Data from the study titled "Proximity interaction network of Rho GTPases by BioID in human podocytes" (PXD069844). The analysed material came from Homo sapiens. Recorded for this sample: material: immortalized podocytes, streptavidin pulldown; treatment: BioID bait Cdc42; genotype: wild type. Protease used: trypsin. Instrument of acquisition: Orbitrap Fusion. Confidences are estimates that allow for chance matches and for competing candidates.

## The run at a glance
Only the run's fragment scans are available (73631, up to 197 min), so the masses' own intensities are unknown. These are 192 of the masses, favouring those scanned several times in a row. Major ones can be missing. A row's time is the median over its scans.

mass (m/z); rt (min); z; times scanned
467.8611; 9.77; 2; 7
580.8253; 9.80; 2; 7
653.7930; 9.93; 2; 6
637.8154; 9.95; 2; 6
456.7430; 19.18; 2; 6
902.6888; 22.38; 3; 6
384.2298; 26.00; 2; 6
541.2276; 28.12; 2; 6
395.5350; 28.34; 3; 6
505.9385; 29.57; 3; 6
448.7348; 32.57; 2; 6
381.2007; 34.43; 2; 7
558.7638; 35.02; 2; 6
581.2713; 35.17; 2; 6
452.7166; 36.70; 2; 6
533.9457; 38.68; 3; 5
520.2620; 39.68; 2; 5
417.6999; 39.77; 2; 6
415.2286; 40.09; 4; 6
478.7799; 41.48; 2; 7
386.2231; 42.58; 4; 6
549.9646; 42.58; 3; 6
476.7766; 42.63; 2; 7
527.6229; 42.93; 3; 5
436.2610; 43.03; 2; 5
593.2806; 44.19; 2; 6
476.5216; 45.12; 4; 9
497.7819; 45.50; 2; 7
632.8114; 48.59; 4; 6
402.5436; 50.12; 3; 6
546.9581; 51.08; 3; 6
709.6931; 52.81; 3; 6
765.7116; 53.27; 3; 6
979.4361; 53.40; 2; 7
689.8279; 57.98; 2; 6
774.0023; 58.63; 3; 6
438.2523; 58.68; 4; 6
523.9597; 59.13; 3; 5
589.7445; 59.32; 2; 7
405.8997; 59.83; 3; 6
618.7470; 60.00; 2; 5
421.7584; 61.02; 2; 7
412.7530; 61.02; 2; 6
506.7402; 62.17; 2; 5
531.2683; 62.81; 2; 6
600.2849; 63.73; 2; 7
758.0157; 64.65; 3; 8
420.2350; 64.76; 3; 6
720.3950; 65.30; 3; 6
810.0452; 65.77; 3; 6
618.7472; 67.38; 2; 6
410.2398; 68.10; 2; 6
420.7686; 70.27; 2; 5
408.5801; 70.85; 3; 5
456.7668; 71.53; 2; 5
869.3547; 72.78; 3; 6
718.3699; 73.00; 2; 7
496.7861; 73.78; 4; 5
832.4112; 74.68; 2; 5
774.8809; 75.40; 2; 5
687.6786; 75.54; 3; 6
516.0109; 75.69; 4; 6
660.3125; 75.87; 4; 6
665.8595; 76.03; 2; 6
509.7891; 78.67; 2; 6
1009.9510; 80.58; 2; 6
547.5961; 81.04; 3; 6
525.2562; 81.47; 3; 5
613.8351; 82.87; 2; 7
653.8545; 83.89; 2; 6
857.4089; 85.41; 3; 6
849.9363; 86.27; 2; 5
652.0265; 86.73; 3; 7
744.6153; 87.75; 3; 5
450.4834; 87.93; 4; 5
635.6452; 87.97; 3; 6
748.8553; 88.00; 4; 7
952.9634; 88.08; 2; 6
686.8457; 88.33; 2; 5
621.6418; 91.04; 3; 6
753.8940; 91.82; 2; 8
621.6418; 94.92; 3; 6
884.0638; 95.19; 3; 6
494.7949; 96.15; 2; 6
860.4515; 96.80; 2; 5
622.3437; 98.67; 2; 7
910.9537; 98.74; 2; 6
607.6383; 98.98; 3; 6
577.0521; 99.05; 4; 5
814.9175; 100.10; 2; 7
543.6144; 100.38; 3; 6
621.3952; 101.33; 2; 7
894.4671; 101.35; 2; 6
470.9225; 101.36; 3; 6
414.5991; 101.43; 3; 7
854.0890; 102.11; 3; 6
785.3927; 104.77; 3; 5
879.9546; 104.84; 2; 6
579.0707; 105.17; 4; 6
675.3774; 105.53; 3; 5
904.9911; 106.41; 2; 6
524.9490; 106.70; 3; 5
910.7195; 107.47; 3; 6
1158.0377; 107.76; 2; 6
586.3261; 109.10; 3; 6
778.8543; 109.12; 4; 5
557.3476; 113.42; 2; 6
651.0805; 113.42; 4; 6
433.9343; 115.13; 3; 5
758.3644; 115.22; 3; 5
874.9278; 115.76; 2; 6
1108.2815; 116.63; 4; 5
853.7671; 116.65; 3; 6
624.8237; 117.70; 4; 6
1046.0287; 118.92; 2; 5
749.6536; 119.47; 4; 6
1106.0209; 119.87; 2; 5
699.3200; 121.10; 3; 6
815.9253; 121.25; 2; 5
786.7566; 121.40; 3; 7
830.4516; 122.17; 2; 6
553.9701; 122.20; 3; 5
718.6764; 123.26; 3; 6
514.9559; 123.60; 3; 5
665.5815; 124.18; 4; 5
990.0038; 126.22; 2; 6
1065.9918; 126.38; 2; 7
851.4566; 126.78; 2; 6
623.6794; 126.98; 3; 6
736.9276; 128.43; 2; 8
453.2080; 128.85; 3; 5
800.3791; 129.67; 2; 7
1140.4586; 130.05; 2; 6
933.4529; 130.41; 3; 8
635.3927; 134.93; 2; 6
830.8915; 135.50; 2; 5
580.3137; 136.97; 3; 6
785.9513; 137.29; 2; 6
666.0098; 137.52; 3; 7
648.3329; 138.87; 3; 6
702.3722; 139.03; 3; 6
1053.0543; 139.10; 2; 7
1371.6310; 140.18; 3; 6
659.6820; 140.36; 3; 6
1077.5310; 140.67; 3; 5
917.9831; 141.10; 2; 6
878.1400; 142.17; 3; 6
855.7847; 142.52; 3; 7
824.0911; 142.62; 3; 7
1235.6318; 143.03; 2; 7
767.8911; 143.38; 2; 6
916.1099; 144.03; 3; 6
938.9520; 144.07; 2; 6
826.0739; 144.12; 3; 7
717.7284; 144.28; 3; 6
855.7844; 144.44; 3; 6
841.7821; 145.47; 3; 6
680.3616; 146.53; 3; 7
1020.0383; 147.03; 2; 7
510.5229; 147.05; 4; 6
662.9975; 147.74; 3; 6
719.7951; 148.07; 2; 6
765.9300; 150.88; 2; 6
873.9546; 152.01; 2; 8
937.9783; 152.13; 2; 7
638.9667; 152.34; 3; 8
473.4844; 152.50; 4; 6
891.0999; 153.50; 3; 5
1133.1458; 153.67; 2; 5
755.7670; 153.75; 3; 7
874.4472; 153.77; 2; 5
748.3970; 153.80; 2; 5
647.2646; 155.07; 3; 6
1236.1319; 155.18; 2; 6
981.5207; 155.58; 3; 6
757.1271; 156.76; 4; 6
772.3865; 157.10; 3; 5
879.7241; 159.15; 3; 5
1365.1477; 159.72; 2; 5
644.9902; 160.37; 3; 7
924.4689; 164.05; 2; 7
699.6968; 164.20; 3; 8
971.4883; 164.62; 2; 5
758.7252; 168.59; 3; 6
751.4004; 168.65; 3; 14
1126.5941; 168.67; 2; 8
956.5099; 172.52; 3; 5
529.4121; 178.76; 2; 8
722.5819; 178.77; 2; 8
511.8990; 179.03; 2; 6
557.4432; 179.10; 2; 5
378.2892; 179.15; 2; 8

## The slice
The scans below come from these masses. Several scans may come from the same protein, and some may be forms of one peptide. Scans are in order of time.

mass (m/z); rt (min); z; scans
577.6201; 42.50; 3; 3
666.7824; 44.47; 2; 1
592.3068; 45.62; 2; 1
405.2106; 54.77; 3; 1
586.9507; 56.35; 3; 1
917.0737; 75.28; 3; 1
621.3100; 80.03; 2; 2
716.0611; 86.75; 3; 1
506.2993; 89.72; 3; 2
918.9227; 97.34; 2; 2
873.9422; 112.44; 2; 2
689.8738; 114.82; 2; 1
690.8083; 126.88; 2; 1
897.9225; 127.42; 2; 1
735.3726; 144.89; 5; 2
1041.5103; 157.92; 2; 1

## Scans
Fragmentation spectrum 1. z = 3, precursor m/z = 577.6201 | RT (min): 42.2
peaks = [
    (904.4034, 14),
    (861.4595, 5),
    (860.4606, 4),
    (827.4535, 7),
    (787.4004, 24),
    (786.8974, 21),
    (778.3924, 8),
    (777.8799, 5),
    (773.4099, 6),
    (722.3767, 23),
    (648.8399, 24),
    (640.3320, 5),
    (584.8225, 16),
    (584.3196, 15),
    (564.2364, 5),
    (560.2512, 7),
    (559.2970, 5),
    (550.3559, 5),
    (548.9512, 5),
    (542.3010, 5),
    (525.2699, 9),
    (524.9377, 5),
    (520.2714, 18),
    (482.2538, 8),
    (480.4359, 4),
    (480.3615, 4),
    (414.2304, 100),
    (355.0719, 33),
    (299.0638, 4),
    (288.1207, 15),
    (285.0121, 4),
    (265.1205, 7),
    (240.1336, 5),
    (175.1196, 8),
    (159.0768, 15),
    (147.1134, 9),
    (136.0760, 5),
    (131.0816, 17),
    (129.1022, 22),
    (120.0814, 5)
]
Matched peaks:
120.08: imm(F)
131.08: a2
159.08: b2
175.12: y1
288.12: b3
414.23: y7++
520.27: y9++
524.94: y13+++
525.27: y13+++ 13C
564.24: b5
584.32: y10++
584.82: y10++ 13C
640.33: y11-NH3++
648.84: y11++
722.38: y12++
786.90: y13++
787.40: y13++ 13C
827.45: y7
904.40: b8
Candidates:
1. SAEFEKPDPTRNPSR, 99%
Protein: Zinc finger CCHC domain-containing protein 17 (ZCCHC17, Q9NP64)

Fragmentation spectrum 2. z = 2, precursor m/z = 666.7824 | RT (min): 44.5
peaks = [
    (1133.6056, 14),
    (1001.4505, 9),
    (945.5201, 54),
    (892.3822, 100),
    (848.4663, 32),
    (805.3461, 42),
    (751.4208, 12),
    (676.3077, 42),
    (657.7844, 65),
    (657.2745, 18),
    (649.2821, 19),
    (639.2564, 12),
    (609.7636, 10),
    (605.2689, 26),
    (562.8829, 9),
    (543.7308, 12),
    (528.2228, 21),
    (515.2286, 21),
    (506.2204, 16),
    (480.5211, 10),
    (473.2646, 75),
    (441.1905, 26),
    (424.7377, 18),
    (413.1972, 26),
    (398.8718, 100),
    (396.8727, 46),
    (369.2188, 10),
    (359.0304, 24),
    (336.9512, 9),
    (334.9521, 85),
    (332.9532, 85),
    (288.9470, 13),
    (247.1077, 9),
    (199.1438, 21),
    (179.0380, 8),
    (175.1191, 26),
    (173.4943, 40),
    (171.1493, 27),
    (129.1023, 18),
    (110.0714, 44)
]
Matched peaks:
110.07: imm(H)
175.12: y1
247.11: b2
413.20: a4
441.19: b4
506.22: y11-H2O++
515.23: y11++
528.22: b5
543.73: y12++
605.27: y7
639.26: b6-H2O
657.27: b6
657.78: parent-H2O++
676.31: y8
805.35: y9
892.38: y10
Candidates:
1. (fo)-FAGHSEAGGGSGDR, 75%
Protein: Serine/threonine-protein kinase PAK 4 (PAK4, O96013), if the peptide is right

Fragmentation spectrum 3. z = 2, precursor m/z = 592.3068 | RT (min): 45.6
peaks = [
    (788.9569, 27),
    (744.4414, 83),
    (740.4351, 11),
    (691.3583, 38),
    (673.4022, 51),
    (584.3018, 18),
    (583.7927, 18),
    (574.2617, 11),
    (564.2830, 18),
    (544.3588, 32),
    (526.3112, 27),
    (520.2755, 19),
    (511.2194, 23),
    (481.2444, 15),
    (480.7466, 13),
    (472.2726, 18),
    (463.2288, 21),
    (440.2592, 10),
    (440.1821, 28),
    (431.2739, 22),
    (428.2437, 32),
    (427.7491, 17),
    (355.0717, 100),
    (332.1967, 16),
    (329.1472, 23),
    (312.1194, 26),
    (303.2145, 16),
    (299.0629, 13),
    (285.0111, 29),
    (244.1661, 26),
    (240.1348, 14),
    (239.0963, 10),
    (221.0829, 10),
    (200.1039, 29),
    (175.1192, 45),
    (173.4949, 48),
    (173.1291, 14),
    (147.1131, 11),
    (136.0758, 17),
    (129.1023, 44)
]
Matched peaks:
175.12: y1
303.21: y2
312.12: b3
329.15: internal EAQ
427.75: y7-H2O++
428.24: y7-NH3++
431.27: y3
440.18: b4
472.27: y8++
511.22: b5
544.36: y4
583.79: parent-NH3++
673.40: y5
744.44: y6
Candidates:
1. (pyro)-QEAQAELQKR, 99%
Protein: Protein diaphanous homolog 2 (DIAPH2, O60879)

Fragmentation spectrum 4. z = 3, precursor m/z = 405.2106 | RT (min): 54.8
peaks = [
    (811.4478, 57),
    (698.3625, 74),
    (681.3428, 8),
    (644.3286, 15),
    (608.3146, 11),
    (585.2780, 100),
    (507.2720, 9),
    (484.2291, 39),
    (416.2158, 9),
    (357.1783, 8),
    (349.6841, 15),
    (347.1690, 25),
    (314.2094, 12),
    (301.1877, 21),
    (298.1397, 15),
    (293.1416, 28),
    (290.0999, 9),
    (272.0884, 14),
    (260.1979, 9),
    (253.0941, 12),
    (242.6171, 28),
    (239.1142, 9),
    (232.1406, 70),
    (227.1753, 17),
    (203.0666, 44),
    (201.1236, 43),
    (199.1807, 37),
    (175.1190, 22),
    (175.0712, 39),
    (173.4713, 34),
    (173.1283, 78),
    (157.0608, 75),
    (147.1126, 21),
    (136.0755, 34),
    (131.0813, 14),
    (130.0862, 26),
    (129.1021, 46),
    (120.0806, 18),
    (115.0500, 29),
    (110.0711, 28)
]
Matched peaks:
110.07: imm(H)
173.13: internal SI-CO
175.07: a2
175.12: y1
199.18: internal IL-CO
201.12: internal SI
203.07: b2
227.18: internal IL
232.14: y2
239.11: internal TH
242.62: y4++
253.09: internal HD
272.09: b3-H2O
290.10: b3
293.14: y5++
314.21: internal SIL
347.17: y3
349.68: y6++
484.23: y4
585.28: y5
681.34: y6-NH3
698.36: y6
811.45: y7
Candidates:
1. SDSILLTHDGR, 99%
Protein: Serine/threonine-protein kinase PAK 4 (PAK4, O96013)

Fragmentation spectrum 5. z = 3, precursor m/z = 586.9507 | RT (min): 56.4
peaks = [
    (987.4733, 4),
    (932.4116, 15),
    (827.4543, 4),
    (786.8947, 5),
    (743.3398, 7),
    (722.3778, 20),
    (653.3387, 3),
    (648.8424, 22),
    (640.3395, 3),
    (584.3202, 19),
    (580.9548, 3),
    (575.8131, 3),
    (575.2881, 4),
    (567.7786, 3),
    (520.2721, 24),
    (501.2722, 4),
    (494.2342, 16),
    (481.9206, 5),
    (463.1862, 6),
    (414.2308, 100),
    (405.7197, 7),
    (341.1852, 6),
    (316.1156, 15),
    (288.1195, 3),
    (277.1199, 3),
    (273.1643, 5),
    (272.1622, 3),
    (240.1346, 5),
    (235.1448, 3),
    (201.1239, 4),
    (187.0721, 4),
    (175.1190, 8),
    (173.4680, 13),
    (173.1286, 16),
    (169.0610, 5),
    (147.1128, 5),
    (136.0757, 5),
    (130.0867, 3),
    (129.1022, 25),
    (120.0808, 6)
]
Relative to scan 1, this peptide measures about 27.99 Da heavier. Shared peaks include that scan's y1, y7, y7++, y9++, y10++, y11++, y12++ and y13++. Shifted by that mass: that scan's b2 to 187.07, b3 to 316.12, b8 to 932.41.
Matched peaks:
120.08: imm(F)
169.06: b2-H2O
175.12: y1
187.07: b2
277.12: internal EF
288.12: a3
316.12: b3
341.19: internal KPD
405.72: y7-NH3++
414.23: y7++
463.19: b4
481.92: y12+++
520.27: y9++
575.81: y10-NH3++
580.95: parent-H2O+++
584.32: y10++
648.84: y11++
653.34: internal PTRNPS
722.38: y12++
786.89: y13++
827.45: y7
932.41: b8
Candidates:
1. (fo)-SAEFEKPDPTRNPSR, 85%
2. S(fo)AEFEKPDPTRNPSR, 5%
Too few site-determining ions to place the modification firmly.
Protein: Zinc finger CCHC domain-containing protein 17 (ZCCHC17, Q9NP64)

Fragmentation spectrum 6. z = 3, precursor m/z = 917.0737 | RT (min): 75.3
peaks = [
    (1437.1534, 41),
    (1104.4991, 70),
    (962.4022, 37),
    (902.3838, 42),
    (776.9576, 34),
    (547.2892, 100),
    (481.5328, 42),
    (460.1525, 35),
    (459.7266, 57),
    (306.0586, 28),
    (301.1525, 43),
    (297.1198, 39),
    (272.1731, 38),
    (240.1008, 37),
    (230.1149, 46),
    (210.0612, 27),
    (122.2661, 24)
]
Matched peaks:
230.11: b2
272.17: y2
301.15: b3
459.73: y8++
547.29: y5
962.40: b8
1104.50: y10
Candidates:
1. TQAFQEQEQGQGQGQGEPC(cm)ISSTPR, 90%
Protein: Protein phosphatase Slingshot homolog 3 (SSH3, Q8TE77)

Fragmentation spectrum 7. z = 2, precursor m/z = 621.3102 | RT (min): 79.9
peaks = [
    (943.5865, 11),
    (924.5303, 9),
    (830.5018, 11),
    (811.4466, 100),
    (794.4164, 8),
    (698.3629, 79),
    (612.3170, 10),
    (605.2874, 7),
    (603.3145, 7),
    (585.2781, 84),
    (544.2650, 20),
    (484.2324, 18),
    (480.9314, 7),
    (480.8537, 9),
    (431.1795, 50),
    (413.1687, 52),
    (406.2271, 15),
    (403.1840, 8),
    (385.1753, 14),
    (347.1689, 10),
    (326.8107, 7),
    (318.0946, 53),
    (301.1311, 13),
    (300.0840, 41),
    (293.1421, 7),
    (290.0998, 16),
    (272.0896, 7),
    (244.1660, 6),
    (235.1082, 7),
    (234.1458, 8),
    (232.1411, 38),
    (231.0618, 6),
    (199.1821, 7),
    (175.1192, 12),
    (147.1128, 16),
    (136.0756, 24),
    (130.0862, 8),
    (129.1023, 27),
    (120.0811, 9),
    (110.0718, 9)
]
Against scan 4, the neutral mass is about 28.00 Da heavier. The peaks in common include scan 4's y1, y2, y3, y4, y5, y5++, y6 and y7. Shifted by that mass: that scan's b2 to 231.06, b3 to 318.09.
Matched peaks:
110.07: imm(H)
175.12: y1
231.06: b2
232.14: y2
290.10: a3
293.14: y5++
300.08: b3-H2O
318.09: b3
347.17: y3
403.18: a4
406.23: y7++
413.17: b4-H2O
431.18: b4
484.23: y4
544.27: b5
585.28: y5
698.36: y6
794.42: y7-NH3
811.45: y7
924.53: y8
Candidates:
1. (fo)-SDSILLTHDGR, 90%
Protein: Serine/threonine-protein kinase PAK 4 (PAK4, O96013)

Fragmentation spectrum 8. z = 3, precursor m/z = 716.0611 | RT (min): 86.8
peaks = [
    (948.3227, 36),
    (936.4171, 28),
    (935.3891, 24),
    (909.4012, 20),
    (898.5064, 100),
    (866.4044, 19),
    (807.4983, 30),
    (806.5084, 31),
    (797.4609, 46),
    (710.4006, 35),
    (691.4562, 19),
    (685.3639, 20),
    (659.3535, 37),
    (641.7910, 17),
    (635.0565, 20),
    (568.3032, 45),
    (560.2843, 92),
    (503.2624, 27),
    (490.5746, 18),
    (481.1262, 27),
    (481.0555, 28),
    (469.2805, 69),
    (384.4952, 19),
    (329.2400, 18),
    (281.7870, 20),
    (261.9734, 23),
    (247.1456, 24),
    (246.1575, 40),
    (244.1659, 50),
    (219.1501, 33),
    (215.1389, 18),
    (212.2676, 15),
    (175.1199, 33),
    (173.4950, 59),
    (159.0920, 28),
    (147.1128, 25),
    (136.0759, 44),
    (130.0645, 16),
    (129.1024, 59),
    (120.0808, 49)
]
Matched peaks:
129.10: y1-H2O
147.11: y1
244.17: y2
469.28: y5
568.30: b10++
691.46: b6
710.40: parent-NH3+++
797.46: y8
806.51: b7
898.51: y9
Candidates:
1. RPKPLVDPAC(cm)ITSIQPGAPK, 90%
Protein: Serine/threonine-protein kinase PAK 4 (PAK4, O96013)

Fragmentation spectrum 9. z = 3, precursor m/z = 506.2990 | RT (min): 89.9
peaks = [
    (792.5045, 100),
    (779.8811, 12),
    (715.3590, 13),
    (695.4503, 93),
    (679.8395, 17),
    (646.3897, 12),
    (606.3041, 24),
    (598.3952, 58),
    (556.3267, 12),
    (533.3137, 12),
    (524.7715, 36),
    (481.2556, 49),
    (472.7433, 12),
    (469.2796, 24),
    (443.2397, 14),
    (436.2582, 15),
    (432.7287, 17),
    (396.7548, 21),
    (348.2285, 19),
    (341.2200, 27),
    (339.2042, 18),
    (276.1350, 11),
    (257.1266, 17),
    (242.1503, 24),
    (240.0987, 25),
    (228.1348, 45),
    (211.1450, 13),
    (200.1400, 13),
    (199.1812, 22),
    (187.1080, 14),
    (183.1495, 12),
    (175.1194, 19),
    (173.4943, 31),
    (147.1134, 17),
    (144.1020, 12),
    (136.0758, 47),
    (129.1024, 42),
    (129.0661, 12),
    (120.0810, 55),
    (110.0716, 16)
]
Matched peaks:
129.10: y1-H2O
147.11: y1
200.14: a2
228.13: b2
339.20: internal PLQ
341.22: b3
348.23: y6++
396.75: y7++
436.26: internal PPLQ
469.28: b4
533.31: internal PPPLQ
598.40: y5
695.45: y6
792.50: y7
Candidates:
1. INLQQQPPPLQIK, 99%
Protein: TOX high mobility group box family member 4 (TOX4, O94842)

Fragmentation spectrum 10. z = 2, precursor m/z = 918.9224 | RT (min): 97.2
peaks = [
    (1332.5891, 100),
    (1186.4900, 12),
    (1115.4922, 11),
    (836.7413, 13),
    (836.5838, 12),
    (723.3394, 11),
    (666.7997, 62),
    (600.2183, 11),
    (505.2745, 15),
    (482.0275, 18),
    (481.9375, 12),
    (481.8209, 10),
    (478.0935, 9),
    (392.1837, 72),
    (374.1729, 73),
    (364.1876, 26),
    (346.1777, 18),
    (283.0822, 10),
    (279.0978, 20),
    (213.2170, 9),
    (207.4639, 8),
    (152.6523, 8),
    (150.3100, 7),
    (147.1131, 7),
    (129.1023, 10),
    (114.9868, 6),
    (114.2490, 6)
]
Matched peaks:
129.10: y1-H2O
147.11: y1
279.10: b2
364.19: a3
374.17: b3-H2O
392.18: b3
505.27: b4
600.22: internal PDEEE
666.80: y11++
723.34: y12++
1332.59: y11
Candidates:
1. (fo)-YSLIPDEEEEKEEAK, 30%
2. YS(fo)LIPDEEEEKEEAK, 5%
Too few site-determining ions to place the modification firmly.
Protein: Zinc finger CCHC domain-containing protein 17 (ZCCHC17, Q9NP64), if the peptide is right

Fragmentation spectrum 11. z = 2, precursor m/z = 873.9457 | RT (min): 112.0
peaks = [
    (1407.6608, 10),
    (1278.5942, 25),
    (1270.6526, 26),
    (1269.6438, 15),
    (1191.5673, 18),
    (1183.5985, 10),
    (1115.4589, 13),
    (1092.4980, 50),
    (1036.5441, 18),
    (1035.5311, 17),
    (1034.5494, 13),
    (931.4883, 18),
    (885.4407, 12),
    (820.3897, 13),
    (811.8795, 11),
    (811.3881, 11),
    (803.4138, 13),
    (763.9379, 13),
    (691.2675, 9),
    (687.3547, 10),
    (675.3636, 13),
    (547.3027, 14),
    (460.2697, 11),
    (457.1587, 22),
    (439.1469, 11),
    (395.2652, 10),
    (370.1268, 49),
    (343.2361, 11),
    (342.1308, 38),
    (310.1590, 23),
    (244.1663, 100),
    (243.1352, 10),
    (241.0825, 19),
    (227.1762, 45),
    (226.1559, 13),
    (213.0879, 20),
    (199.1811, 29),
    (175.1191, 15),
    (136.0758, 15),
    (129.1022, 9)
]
Matched peaks:
175.12: y1
199.18: a2
227.18: b2
460.27: y3
547.30: y4
675.36: y5
803.41: y6
931.49: y7
1092.50: y8
1191.57: y9
1269.64: b11-H2O
1278.59: y10
1407.66: y11
Candidates:
1. ILLESVC(cm)QQQSWVR, 99%
Protein: Isoform 2 of Ras GTPase-activating protein nGAP (RASAL2, Q9UJF2-2)

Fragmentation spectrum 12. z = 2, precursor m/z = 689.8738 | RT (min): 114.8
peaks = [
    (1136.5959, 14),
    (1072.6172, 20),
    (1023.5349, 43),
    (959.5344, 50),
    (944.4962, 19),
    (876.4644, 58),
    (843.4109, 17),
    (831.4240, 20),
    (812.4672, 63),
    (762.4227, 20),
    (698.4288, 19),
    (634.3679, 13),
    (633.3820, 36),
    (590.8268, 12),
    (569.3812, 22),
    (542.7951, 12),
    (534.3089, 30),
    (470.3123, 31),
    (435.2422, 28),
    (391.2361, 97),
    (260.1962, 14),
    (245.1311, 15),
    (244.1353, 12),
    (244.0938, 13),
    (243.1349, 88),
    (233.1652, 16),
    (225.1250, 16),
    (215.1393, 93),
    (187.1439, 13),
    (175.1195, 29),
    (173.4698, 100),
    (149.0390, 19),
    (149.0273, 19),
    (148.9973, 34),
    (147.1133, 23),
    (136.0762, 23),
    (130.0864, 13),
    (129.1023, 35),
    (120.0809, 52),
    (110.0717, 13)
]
Matched peaks:
120.08: imm(F)
175.12: y1
215.14: a2
225.13: b2-H2O
243.13: b2
244.09: internal NE
435.24: y3
470.31: y4-CH4SO
534.31: y4
569.38: y5-CH4SO
633.38: y5
762.42: y6
812.47: y7-CH4SO
876.46: y7
959.53: y8-CH4SO
1023.53: y8
1072.62: y9-CH4SO
Candidates:
1. ELLFNEVVIM(ox)R, 99%
Protein: Serine/threonine-protein kinase PAK 4 (PAK4, O96013) (or a close relative)

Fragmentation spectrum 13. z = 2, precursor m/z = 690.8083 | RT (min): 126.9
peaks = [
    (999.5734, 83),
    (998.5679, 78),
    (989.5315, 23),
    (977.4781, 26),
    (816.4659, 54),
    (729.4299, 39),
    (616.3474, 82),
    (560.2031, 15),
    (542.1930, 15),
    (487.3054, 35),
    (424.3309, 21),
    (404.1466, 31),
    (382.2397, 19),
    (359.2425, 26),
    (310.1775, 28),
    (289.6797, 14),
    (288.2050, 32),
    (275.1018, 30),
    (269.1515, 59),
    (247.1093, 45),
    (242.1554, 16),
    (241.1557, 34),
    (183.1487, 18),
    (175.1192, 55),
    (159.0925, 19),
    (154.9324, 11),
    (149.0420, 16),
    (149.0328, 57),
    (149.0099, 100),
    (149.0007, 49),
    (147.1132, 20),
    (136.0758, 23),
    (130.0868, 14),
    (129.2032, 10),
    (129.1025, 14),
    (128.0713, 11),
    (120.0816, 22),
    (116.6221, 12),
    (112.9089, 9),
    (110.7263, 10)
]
Matched peaks:
136.08: imm(Y)
175.12: y1
247.11: a2
275.10: b2
288.21: y2
359.24: y3
404.15: b3
487.31: y4
616.35: y5
729.43: y6
816.47: y7
977.48: y8
Candidates:
1. (pyro)-QYEC(cm)SLEQALR, 99%
Protein: Protein phosphatase Slingshot homolog 3 (SSH3, Q8TE77)

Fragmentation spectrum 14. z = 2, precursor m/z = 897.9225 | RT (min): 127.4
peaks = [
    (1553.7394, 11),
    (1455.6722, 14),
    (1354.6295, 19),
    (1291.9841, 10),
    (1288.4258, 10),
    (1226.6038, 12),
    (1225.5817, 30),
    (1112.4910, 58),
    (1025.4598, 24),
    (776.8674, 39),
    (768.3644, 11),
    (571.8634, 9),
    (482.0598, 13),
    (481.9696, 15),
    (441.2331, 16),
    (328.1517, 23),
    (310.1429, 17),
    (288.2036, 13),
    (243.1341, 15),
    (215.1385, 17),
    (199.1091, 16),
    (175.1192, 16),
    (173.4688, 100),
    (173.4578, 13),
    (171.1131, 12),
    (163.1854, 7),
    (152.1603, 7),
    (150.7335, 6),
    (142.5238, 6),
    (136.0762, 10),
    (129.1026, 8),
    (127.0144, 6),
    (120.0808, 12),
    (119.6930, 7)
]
Matched peaks:
120.08: imm(F)
171.11: internal PT-CO
175.12: y1
199.11: internal PT
215.14: a2
243.13: b2
288.20: y2
310.14: internal EPT-H2O
328.15: internal EPT
441.23: b4
768.36: y12-NH3++
776.87: y12++
1025.46: y7
1112.49: y8
1225.58: y9
1354.63: y10
1455.67: y11
Candidates:
1. IEPTELSENC(cm)FWLR, 99%
Protein: Protein diaphanous homolog 2 (DIAPH2, O60879)

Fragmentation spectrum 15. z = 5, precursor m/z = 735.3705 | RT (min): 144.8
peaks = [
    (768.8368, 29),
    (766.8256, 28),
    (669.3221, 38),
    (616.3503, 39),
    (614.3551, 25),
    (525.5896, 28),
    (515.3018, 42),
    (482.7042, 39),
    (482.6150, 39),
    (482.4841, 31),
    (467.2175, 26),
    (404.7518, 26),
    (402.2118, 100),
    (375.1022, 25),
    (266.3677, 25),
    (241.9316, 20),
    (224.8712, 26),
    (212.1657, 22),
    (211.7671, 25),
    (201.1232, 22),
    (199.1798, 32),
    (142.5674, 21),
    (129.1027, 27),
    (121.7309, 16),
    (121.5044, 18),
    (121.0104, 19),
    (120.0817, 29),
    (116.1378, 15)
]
Matched peaks: -
Candidates: not identified

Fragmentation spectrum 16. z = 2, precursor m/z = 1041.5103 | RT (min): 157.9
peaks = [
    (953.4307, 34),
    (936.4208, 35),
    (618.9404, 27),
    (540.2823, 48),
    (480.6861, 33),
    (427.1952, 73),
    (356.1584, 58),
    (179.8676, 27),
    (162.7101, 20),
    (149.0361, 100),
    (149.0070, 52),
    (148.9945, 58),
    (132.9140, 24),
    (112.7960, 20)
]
Matched peaks:
356.16: b4
427.20: b5
540.28: b6
936.42: y8-NH3
953.43: y8
Candidates:
1. (fo)-GAQAAIVVYDITNEESFAR, 40%
Protein: Ras-related protein Rab-5A (RAB5A, P20339), if the peptide is right

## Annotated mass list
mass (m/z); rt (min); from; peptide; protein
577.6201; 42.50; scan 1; SAEFEKPDPTRNPSR; ZCCHC17
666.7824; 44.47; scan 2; (fo)-FAGHSEAGGGSGDR (uncertain); PAK4, if the peptide is right
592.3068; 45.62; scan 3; (pyro)-QEAQAELQKR; DIAPH2
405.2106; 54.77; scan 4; SDSILLTHDGR; PAK4
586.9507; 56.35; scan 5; (fo)-SAEFEKPDPTRNPSR (site uncertain); ZCCHC17
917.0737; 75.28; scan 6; TQAFQEQEQGQGQGQGEPC(cm)ISSTPR; SSH3
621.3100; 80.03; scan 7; (fo)-SDSILLTHDGR; PAK4
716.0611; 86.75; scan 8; RPKPLVDPAC(cm)ITSIQPGAPK; PAK4
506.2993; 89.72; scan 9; INLQQQPPPLQIK; TOX4
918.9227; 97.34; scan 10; (fo)-YSLIPDEEEEKEEAK (only a guess); ZCCHC17, if the peptide is right
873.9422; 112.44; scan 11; ILLESVC(cm)QQQSWVR; RASAL2
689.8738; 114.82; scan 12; ELLFNEVVIM(ox)R; PAK4 (or a close relative)
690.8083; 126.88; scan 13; (pyro)-QYEC(cm)SLEQALR; SSH3
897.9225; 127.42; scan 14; IEPTELSENC(cm)FWLR; DIAPH2
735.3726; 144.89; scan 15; unlabelled; -
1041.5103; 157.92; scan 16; (fo)-GAQAAIVVYDITNEESFAR (only a guess); RAB5A, if the peptide is right

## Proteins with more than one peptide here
- Scans 3 and 14: 2 peptides of Protein diaphanous homolog 2 (DIAPH2, O60879). These scans cover residues 512-521 and 646-659 of its 1101 residues.
- Scans 4, 7, 8 and 12: 3 peptides of Serine/threonine-protein kinase PAK 4 (PAK4, O96013). These scans cover residues 49-68, 361-371 and 443-453 of its 591 residues. 1 of the peptides could also come from a close relative. Scan 2 may belong here too.
- Scans 6 and 13: 2 peptides of Protein phosphatase Slingshot homolog 3 (SSH3, Q8TE77). These scans cover residues 431-441 and 616-640 of its 659 residues.